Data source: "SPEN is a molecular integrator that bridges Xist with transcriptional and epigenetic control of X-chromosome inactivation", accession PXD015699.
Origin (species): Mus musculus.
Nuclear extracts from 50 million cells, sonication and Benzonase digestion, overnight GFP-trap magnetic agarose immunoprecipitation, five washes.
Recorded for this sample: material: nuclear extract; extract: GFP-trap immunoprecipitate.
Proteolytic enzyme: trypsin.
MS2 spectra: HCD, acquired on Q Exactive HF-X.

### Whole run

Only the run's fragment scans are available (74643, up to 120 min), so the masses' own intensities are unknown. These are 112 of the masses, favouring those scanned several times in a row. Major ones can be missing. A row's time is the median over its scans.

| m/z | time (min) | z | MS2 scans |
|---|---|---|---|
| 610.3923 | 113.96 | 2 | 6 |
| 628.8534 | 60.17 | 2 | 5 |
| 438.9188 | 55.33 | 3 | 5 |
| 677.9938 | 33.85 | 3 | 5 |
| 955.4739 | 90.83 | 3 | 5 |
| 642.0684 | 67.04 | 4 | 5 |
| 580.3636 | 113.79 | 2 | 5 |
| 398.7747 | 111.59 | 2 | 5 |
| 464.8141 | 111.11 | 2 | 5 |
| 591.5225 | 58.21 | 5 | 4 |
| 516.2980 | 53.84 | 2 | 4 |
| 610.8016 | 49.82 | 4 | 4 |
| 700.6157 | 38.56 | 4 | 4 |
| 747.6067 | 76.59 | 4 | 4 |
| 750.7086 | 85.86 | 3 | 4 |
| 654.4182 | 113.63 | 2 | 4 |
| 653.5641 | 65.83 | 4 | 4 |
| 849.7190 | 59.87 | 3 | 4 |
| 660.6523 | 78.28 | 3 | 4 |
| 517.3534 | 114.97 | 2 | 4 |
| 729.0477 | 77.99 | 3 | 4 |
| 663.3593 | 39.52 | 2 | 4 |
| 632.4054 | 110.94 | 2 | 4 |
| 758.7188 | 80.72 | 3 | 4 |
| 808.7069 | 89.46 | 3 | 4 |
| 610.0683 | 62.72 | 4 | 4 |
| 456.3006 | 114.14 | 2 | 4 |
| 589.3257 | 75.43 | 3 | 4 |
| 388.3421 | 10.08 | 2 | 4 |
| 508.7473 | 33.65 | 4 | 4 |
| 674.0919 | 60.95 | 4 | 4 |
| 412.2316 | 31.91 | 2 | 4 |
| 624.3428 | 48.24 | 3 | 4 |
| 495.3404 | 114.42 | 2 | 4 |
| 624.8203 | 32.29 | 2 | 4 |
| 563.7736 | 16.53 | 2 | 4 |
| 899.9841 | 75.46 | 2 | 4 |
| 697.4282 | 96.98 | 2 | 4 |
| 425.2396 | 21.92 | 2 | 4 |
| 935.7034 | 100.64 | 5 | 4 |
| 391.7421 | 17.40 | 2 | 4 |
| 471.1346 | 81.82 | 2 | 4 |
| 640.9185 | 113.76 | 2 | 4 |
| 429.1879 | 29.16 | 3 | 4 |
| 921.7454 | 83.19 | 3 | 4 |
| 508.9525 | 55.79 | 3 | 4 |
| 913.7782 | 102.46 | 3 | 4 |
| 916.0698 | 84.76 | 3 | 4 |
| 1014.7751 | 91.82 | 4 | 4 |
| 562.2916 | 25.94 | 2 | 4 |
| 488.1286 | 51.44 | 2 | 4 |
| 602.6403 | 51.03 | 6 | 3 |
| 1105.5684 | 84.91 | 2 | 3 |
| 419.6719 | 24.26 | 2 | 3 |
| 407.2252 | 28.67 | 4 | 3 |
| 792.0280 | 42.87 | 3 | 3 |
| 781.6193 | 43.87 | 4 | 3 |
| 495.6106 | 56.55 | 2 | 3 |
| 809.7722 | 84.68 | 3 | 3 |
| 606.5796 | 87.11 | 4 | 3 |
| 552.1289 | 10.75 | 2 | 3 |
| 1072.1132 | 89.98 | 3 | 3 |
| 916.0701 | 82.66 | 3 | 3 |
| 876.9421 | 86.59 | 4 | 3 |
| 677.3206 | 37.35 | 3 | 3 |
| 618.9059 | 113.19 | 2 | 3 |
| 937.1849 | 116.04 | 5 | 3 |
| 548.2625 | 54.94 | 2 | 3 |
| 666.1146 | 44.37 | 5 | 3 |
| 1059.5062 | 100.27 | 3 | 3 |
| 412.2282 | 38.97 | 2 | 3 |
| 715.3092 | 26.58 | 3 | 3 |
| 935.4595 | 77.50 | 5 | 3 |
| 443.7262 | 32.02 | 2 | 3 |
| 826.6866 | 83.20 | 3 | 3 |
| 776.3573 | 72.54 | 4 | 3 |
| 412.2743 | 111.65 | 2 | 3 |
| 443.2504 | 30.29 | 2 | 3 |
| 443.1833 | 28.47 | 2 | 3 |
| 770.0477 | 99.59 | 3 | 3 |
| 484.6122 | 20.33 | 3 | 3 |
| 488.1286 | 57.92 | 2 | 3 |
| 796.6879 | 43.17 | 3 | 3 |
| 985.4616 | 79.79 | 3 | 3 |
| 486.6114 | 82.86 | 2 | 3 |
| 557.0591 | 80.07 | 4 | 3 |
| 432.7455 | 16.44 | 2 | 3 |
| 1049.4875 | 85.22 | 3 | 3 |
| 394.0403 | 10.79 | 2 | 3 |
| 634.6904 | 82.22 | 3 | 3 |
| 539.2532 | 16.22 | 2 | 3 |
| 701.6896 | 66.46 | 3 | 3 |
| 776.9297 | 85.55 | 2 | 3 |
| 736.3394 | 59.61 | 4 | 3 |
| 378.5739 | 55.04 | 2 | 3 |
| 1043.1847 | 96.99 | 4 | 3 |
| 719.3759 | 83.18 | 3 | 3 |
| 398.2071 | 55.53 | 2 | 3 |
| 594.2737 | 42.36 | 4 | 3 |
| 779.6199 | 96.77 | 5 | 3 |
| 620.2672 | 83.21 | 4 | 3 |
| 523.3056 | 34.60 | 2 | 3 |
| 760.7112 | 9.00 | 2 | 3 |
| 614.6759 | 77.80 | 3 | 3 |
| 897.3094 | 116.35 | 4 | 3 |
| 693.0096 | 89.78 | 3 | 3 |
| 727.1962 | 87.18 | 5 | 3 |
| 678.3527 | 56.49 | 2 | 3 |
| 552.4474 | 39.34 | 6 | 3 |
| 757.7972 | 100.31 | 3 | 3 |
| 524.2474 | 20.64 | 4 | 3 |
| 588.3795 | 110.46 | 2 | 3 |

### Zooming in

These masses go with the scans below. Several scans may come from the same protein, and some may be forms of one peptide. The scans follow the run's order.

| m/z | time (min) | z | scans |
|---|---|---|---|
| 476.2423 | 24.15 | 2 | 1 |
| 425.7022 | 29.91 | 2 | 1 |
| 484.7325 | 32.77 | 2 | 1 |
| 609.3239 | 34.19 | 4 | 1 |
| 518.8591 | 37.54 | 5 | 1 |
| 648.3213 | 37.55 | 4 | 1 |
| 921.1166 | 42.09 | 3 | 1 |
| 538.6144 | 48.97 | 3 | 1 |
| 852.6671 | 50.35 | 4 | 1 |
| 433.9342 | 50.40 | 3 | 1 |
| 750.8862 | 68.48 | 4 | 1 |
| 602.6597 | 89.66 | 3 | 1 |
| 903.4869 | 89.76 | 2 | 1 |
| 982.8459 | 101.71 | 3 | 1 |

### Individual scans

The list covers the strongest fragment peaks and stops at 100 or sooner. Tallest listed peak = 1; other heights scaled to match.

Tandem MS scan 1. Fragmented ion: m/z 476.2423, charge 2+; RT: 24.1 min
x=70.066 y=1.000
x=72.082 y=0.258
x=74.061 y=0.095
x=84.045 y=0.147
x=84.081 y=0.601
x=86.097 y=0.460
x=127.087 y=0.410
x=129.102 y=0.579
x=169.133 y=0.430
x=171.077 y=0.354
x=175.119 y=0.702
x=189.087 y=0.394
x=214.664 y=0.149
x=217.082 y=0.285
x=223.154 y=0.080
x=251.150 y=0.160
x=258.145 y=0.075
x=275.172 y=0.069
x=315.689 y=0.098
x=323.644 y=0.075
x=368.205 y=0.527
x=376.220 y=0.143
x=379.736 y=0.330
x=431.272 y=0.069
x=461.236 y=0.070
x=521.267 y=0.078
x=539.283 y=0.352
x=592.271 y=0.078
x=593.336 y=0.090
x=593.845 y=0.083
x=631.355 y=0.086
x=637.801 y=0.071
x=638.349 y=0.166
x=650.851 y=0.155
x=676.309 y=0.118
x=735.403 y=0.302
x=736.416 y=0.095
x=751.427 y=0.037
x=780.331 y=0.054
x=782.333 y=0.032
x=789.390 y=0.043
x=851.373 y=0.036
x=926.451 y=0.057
Shortlist:
1. TDPVYTQK	0.99
Marked peaks: immonium P 70.066; immonium K-NH3 84.081; y_1-H2O 129.102; y_6++ 368.205; a_2 189.087; y_4 539.283; y_6 735.403; b_2 217.082; immonium V 72.082; y_5 638.349; immonium Q-NH3 84.045; y_3 376.220; a_1 74.061; y_4-H2O 521.267; y_2-NH3 258.145; int PVYT 461.236; y_2 275.172

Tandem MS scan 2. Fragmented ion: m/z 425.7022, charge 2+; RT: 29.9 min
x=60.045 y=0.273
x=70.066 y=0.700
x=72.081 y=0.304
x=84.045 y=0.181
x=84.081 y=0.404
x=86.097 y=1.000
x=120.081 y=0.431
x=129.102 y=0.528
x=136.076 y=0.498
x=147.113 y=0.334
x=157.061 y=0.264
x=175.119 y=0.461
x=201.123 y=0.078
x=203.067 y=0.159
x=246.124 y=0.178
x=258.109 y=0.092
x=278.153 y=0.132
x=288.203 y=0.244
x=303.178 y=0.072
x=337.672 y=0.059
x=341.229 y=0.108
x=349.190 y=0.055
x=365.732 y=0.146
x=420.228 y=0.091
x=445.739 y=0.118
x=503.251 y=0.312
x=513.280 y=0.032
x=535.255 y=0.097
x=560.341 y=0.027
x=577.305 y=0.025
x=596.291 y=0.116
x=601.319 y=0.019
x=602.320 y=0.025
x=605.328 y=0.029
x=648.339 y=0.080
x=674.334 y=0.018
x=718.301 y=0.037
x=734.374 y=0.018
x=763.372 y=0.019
Shortlist:
1. SDLDAAMK	0.99
Marked peaks: immonium L/I 86.097; y_1-H2O 129.102; immonium K-NH3 84.081; y_1 147.113; a_1 60.045; b_2 203.067; y_2 278.153; y_5 535.255; int DAA 258.109; y_4 420.228; y_6 648.339; y_3 349.190; y_7 763.372

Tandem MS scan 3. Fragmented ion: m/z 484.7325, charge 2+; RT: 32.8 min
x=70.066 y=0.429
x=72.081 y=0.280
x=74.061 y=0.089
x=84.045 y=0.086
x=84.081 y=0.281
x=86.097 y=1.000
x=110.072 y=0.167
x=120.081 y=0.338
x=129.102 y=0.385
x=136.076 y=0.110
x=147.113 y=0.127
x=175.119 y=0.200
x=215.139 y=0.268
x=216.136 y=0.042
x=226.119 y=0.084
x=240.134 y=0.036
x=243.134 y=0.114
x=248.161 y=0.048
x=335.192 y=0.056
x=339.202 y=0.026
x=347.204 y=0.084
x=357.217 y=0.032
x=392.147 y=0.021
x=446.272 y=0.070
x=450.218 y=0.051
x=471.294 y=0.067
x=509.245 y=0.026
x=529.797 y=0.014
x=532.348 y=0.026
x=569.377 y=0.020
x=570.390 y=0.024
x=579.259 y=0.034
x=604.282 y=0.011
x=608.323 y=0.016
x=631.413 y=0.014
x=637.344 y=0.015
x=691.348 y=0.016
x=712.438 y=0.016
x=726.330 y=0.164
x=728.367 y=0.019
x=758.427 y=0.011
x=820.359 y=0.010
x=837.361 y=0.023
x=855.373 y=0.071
Shortlist:
1. IEFEDSTK	0.99
Marked peaks: immonium L/I 86.097; y_1-H2O 129.102; immonium F 120.081; immonium K-NH3 84.081; a_2 215.139; y_6 726.330; y_1 147.113; b_2 243.134; immonium T 74.061; immonium E-H2O 84.045; y_7 855.373; y_3 335.192; y_4 450.218; y_2 248.161; y_5 579.259; y_7-H2O 837.361; int FED 392.147

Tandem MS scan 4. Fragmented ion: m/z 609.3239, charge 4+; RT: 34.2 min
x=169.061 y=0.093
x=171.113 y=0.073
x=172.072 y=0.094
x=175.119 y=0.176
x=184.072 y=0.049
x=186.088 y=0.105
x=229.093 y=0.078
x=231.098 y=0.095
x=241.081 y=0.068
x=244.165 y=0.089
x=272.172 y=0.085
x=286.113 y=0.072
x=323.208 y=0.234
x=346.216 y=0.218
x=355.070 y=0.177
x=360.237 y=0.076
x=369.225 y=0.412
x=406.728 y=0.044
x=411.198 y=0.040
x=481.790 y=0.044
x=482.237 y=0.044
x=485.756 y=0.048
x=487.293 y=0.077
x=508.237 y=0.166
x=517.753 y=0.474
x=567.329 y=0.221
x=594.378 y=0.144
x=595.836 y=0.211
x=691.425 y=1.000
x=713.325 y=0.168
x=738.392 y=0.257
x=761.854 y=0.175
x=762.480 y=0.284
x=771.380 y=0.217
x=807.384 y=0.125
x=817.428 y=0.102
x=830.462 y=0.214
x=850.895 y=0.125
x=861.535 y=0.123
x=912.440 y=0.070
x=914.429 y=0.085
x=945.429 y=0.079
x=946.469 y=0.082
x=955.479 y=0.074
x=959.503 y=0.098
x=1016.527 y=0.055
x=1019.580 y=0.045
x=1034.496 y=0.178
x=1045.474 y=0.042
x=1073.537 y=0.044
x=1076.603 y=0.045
Shortlist:
1. KVASTLTEEGGGGGGGGGTVAPPKPPR	0.99
Marked peaks: y_6 691.425; y_3 369.225; y_18++ 738.392; int PPK 323.208; y_12++ 567.329; y_6++ 346.216; b_8 830.462; y_13++ 595.836; y_1 175.119; y_5 594.378; y_8 861.535; b_9 959.503; int TE 231.098; int GGG 172.072; y_2 272.172; int GGGG 229.093; b_5 487.293; int VA 171.113; b_22-NH3++ 912.440; b_10 1016.527; b_11 1073.537; y_9++ 481.790; b_8-H2O++ 406.728

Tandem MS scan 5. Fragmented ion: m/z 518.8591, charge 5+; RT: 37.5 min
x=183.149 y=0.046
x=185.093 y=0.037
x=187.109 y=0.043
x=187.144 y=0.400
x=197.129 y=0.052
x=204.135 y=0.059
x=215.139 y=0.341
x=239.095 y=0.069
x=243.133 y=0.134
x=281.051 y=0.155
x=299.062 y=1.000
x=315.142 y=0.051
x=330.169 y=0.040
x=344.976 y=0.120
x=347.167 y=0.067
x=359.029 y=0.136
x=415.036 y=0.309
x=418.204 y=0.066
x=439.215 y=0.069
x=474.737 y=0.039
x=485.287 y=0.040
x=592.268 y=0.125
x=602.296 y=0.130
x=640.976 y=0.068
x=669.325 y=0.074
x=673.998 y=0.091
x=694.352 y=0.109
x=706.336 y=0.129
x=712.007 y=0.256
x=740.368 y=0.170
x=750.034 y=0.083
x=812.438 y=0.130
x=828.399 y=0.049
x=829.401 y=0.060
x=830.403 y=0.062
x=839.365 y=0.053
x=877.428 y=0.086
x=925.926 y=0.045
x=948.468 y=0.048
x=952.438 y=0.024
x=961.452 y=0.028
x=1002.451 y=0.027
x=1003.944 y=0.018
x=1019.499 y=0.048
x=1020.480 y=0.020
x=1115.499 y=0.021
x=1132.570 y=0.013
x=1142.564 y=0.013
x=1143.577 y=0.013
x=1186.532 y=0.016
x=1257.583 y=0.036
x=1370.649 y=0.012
Shortlist:
1. LETLDVDTRDHYLAAHAEQQHK	0.90
Marked peaks: a_2 215.139; y_18+++ 712.007; y_6 740.368; b_2 243.133; y_15+++ 602.296; y_7 877.428; y_5 669.325; y_7++ 439.215; y_8 948.468; y_9 1019.499; y_8++ 474.737; y_10 1132.570

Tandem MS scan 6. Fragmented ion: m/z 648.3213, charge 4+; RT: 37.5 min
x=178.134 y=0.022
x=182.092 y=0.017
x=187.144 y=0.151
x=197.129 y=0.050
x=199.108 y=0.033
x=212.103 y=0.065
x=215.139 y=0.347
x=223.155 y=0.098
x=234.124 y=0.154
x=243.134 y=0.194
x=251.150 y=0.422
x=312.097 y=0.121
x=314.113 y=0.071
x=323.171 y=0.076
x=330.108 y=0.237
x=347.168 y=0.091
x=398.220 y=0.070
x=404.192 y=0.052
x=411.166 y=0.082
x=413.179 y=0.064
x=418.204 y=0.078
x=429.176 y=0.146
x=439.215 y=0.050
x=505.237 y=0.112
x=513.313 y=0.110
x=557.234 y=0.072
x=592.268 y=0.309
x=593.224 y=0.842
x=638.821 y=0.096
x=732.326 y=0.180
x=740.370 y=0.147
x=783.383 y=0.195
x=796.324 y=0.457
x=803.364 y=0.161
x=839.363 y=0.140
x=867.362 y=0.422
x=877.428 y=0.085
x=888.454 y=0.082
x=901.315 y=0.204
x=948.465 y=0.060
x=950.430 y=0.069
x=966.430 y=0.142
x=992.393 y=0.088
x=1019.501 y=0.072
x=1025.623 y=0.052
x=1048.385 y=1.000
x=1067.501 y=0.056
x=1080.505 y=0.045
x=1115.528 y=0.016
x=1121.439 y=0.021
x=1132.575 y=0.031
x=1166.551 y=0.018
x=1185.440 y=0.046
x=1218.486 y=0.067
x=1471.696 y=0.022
Same neutral mass as scan 5, at another charge and at about the same time. The peaks in common include that scan's b_2, y_6, y_7, y_7++, y_8, y_9 and y_10.
Shortlist:
1. LETLDVDTRDHYLAAHAEQQHK	0.90
Marked peaks: a_2 215.139; y_20+++ 783.383; b_2 243.134; y_6 740.370; y_7 877.428; y_9 1019.501; y_8 948.465; y_18++ 1067.501; y_7++ 439.215; y_10 1132.575; y_19-NH3++ 1115.528

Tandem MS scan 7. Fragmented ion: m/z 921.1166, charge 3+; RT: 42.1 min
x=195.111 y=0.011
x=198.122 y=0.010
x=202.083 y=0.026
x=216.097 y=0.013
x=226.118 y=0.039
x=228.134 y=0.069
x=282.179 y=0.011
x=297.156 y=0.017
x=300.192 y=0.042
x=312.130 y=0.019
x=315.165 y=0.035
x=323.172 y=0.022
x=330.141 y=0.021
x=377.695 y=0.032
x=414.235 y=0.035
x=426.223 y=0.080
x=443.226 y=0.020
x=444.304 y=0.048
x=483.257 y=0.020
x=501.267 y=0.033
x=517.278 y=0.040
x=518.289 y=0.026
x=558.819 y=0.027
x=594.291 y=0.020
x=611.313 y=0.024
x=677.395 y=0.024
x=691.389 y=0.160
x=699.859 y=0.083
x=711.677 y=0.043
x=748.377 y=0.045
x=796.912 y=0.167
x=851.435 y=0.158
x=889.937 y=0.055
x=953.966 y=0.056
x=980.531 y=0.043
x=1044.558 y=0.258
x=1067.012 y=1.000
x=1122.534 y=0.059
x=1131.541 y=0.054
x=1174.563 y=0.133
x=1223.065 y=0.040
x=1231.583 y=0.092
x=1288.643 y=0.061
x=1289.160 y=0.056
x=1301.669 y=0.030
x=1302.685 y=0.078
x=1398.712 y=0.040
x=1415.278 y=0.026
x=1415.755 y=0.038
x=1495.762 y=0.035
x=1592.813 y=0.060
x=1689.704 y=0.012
Shortlist:
1. SVLNSQPEQTNAGEVASSQSSTDLRR	0.90
Marked peaks: y_20++ 1067.012; y_22++ 1174.563; y_23++ 1231.583; int LN 228.134; y_21-NH3++ 1122.534; y_18++ 953.966; y_17++ 889.937; y_3 444.304; b_3 300.192; y_23-NH3++ 1223.065; int QP 226.118; int LNS 315.165; b_4 414.235; b_5 501.267; int NS 202.083; b_6-H2O 611.313; int NSQ 330.141; int LNSQ 443.226; b_5-H2O 483.257; int NSQ-H2O 312.130; int LNS-H2O 297.156; int SQ 216.097; b_3-H2O 282.179; int QP-CO 198.122

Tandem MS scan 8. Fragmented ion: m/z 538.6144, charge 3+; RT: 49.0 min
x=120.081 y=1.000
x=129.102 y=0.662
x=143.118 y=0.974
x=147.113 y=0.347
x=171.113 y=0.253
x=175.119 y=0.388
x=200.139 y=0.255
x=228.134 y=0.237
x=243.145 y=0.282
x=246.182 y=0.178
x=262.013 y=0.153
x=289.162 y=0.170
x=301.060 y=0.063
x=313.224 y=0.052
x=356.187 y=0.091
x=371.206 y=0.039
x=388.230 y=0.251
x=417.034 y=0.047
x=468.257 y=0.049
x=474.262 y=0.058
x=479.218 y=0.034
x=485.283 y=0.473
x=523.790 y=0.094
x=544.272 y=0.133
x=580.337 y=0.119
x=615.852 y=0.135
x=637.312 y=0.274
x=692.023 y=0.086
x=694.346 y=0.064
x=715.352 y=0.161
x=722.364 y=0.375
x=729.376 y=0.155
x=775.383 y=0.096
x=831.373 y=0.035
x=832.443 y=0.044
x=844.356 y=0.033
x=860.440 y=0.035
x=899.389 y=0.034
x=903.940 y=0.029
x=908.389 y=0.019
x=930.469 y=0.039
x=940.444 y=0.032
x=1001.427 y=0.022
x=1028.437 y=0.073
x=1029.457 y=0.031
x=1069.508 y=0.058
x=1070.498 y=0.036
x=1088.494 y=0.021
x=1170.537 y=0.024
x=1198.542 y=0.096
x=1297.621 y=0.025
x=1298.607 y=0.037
Shortlist:
1. GIGLWSRDPGAEEVK	0.99
Marked peaks: a_2 143.118; y_1-H2O 129.102; y_13++ 722.364; y_1 147.113; y_11++ 637.312; a_3 200.139; b_2 171.113; b_3 228.134; y_2 246.182; y_7 729.376; y_10++ 544.272; y_7-H2O++ 356.187

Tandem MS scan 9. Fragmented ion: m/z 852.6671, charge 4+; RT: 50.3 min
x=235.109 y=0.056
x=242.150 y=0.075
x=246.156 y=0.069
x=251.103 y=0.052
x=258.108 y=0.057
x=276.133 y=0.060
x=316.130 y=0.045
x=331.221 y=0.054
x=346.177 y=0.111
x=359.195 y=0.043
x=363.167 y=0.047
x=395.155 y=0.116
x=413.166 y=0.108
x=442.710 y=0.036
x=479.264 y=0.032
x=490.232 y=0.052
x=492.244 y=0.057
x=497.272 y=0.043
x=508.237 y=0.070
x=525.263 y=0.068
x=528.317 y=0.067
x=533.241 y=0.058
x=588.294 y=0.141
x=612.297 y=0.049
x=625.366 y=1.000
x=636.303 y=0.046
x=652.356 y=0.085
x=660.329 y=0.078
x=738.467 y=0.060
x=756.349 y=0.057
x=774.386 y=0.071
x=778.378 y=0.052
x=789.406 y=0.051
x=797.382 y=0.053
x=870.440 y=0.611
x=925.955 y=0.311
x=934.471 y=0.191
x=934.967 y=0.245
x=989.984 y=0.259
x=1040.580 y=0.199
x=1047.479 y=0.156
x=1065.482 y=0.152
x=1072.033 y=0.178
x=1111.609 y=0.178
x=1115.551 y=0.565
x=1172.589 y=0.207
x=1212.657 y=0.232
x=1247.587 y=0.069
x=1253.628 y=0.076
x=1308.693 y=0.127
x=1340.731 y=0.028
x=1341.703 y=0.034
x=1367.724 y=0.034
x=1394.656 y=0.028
Shortlist:
1. QEATLSGSQYISFQQGPSMALHSGLHHRPDK	0.90
Marked peaks: y_16++ 870.440; y_20++ 1115.551; y_17-NH3++ 925.955; y_18-NH3++ 989.984; y_17++ M+1 934.967; y_17++ 934.471; y_19++ 1072.033; b_10-H2O 1047.479; b_10 1065.482; b_4-NH3 413.166; y_5 652.356; y_22++ 1253.628; b_12-H2O 1247.587; b_5-H2O 525.263; int FQ 276.133; b_2 258.108; int SQYI 492.244; b_8-H2O 756.349; int SF 235.109; y_6 789.406; b_6-H2O 612.297; int SFQ 363.167; int PSM 316.130; y_3 359.195; y_12 1367.724; b_13-H2O 1394.656

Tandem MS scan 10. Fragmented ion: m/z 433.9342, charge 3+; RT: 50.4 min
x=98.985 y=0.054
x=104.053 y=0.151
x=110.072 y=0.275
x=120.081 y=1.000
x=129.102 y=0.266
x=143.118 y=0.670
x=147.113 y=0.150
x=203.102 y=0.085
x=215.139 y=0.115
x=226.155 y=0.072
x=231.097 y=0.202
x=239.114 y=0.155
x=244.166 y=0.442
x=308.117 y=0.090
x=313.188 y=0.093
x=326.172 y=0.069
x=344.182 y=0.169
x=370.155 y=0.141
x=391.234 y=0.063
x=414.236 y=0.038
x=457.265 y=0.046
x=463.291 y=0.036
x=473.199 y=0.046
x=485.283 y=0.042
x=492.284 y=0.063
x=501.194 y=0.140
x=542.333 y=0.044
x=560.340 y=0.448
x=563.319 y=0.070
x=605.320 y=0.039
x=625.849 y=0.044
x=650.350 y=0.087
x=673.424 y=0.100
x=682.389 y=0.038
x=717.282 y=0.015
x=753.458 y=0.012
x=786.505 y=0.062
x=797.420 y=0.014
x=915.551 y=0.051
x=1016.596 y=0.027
Shortlist:
1. GIITEIIPSKTK	0.99
Marked peaks: a_2 143.118; y_5 560.340; y_1-H2O 129.102; int ITE 344.182; y_1 147.113; y_6 673.424; int PSK 313.188; int ITE-H2O 326.172; y_7 786.505; y_8 915.551; int IITE 457.265; y_5-H2O 542.333; int PSKT 414.236; y_4 463.291; y_9 1016.596
Probably co-isolated: HTMMFSATFPK (3+), giving b_2 239.114; y_2 244.166; b_3 370.155; y_3 391.234; y_4 492.284; b_4 501.194; y_5 563.319; y_6 650.350; y_7 797.420

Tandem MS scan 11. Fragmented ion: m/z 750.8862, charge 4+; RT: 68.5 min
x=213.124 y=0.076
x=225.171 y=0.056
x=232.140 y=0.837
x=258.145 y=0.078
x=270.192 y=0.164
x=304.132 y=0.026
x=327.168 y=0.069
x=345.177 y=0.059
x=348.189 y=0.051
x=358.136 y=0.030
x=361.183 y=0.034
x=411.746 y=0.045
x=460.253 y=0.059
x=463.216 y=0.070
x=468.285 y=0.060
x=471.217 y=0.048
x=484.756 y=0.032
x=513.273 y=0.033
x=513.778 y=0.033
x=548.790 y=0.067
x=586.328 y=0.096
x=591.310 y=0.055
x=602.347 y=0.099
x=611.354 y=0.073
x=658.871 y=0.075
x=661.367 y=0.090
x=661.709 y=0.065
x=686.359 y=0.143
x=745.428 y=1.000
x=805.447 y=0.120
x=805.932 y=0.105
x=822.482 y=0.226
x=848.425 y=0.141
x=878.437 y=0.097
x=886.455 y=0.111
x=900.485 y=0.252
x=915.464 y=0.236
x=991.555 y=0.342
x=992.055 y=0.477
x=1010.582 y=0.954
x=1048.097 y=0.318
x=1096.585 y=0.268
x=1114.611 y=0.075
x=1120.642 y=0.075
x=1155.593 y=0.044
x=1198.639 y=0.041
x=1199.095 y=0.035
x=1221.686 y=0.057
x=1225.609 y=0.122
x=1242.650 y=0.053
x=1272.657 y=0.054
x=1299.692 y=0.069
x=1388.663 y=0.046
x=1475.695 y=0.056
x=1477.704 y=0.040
Shortlist:
1. SAVSINDQLVKEGLASYEAGYTLKDNSK	0.90
Marked peaks: y_23+++ 848.425; y_11 1225.609; y_7 805.447; b_3 258.145; y_4 463.216; b_4-H2O 327.168; y_10++ 548.790; b_4 345.177; y_13 1475.695; y_5 591.310; y_3 348.189; y_12 1388.663; y_9++ M+1 513.778; y_9++ 513.273; y_8++ 484.756

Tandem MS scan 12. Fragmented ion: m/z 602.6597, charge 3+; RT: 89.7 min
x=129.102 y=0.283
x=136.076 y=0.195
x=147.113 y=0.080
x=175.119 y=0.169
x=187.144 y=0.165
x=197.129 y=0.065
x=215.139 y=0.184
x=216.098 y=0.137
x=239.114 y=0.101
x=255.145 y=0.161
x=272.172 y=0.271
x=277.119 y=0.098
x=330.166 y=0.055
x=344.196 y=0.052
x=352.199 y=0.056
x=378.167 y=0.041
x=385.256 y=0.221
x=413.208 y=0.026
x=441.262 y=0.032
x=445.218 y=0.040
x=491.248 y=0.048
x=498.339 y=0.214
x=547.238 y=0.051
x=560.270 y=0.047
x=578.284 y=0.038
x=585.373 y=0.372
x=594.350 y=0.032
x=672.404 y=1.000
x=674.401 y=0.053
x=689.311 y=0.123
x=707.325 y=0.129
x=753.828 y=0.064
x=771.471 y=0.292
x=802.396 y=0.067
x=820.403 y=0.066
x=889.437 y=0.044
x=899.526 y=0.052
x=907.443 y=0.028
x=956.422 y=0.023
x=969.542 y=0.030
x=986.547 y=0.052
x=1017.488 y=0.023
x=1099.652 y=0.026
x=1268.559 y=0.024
Shortlist:
1. LTFESELSQVSSIIPR	0.99
Marked peaks: y_6 672.404; y_5 585.373; y_7 771.471; y_2 272.172; y_3 385.256; y_4 498.339; b_2 215.139; y_1 175.119; a_2 187.144; y_2-NH3 255.145; int SQ 216.098; b_6 707.325; b_6-H2O 689.311; int FE 277.119; b_7-H2O 802.396; b_7 820.403; b_2-H2O 197.129; int SEL 330.166; y_8 899.526; b_3-H2O 344.196; b_4 491.248; b_5-H2O 560.270; b_8-H2O 889.437; int TFE 378.167; b_5 578.284; y_8-H2O++ 441.262; y_9-NH3 969.542; b_8 907.443; y_10 1099.652; b_9-H2O 1017.488

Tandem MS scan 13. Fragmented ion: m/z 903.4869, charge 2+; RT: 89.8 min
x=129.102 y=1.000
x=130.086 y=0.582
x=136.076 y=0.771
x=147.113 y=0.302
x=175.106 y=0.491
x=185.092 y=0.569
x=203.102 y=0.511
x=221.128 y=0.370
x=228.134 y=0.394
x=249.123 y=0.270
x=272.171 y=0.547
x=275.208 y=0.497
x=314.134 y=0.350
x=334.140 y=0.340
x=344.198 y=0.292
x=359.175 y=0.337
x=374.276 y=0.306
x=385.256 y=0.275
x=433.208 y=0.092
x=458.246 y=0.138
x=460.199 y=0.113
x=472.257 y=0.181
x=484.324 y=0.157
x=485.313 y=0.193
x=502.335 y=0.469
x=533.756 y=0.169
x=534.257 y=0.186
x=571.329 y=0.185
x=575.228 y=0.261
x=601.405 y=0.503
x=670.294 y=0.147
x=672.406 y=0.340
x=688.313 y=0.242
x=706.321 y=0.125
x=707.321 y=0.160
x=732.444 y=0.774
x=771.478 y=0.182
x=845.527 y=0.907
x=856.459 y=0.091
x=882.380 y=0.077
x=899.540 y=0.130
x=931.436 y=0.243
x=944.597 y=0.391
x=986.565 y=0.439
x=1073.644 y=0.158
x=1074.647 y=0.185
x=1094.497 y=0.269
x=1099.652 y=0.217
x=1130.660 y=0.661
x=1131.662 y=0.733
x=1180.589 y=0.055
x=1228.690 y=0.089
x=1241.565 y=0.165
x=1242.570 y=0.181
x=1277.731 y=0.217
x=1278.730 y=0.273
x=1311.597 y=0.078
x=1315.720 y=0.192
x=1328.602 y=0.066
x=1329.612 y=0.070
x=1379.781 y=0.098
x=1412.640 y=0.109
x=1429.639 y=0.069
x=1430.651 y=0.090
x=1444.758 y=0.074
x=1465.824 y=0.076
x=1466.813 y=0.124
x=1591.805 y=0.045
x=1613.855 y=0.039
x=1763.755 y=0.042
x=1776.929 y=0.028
Same neutral mass as scan 12, in a different charge state and at about the same time. Recurring here: scan 12's b_6, y_2, y_3, y_6, y_7, y_8 and y_10.
Shortlist:
1. LTFESELSQVSSIIPR	0.99
Marked peaks: y_2 272.171; y_9 986.565; y_6 672.406; b_3-H2O 344.198; y_3 385.256; y_10 1099.652; y_12 1315.720; y_7 771.478; b_6 707.321; y_8 899.540; y_11 1228.690; y_13 1444.758; y_14 1591.805; b_15-H2O 1613.855
Probably co-isolated: TTEQDLKDYFSTFGEVLMVQVKK (3+), giving y_1 147.113; b_2 203.102; y_2 275.208; y_3 374.276; y_4 502.335; b_5 575.228; y_5 601.405; b_6 688.313; y_6 732.444; y_7 845.527; b_8 931.436; y_8 944.597; y_9 1073.644; b_9 1094.497; y_10 1130.660; b_10 1241.565; y_11 1277.731; b_11 1328.602; b_12 1429.639

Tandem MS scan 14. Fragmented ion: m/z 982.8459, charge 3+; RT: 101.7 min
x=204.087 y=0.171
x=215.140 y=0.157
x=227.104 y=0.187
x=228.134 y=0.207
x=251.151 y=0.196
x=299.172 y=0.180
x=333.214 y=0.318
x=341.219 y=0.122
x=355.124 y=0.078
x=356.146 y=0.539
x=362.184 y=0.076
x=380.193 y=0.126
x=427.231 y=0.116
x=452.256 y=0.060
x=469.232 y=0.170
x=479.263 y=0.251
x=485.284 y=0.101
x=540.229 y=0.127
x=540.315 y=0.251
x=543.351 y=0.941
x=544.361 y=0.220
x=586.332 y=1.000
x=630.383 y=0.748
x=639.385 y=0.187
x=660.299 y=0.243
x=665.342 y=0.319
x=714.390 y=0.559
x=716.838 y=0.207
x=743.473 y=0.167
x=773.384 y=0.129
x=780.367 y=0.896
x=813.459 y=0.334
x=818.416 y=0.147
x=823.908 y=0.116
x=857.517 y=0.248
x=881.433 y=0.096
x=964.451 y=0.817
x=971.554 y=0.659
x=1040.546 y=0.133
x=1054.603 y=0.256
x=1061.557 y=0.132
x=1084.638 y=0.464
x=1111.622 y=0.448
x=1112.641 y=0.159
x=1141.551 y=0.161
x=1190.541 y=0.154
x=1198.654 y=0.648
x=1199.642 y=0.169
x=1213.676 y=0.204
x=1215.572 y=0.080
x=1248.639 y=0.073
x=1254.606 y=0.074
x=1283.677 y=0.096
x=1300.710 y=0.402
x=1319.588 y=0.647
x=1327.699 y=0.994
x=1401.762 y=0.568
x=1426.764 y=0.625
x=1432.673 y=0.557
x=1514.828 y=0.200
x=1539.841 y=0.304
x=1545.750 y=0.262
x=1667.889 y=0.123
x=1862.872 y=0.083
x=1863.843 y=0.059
Shortlist:
1. HLEVWDPSPEEIITSEINNLSPLSVK	0.99
Marked peaks: y_5 543.351; b_6 780.367; b_8 964.451; y_6 630.383; y_9 971.554; b_11 1319.588; y_13 1401.762; b_12 1432.673; int PEE 356.146; y_10 1084.638; y_12 1300.710; b_5 665.342; y_3 333.214; b_13 1545.750; b_4 479.263; y_8 857.517; b_11++ 660.299; b_12++ 716.838; int IN 228.134; y_11 1213.676; y_14 1514.828; b_2 251.151; int PE 227.104; int PEEI 469.232; y_7 743.473; y_4-NH3++ 215.140; b_10 1190.541; b_13++ 773.384; int PSPEE 540.229; b_3 380.193; b_14++ 823.908; y_12-NH3 1283.677; b_16 1862.872; b_3-H2O 362.184

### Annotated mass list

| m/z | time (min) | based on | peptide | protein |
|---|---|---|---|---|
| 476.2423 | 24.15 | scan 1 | TDPVYTQK | Ccnt2 |
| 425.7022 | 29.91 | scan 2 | SDLDAAMK | Rnf17 |
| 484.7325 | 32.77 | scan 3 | IEFEDSTK | Rnf17 |
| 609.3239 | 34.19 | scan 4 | KVASTLTEEGGGGGGGGGTVAPPKPPR | Zfp384 |
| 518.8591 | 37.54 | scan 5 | LETLDVDTRDHYLAAHAEQQHK | Ccnt2 |
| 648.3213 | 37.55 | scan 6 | LETLDVDTRDHYLAAHAEQQHK | Ccnt2 |
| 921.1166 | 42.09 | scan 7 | SVLNSQPEQTNAGEVASSQSSTDLRR | Nsd3 |
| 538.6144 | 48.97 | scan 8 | GIGLWSRDPGAEEVK | Mdc1 |
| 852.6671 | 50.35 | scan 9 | QEATLSGSQYISFQQGPSMALHSGLHHRPDK | Ccnt2 |
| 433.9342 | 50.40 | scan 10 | GIITEIIPSKTK | Rnf17 |
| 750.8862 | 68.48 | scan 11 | SAVSINDQLVKEGLASYEAGYTLKDNSK | Rnf17 |
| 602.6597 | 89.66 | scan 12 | LTFESELSQVSSIIPR | Rnf17 |
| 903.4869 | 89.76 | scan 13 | LTFESELSQVSSIIPR | Rnf17 |
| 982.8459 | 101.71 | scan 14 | HLEVWDPSPEEIITSEINNLSPLSVK | Rnf17 |

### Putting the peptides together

- Scans 1, 5, 6 and 9: 3 peptides of Cyclin-T2 (Ccnt2, Q7TQK0). These scans cover residues 358-396 and 442-463 of its 723 residues.
- Scans 2, 3, 10, 11, 12, 13 and 14: 6 peptides of RING finger protein 17 (Rnf17, Q99MV7). These scans cover residues 230-237, 263-278, 300-307, 508-519, 872-899 and 901-926 of its 1640 residues.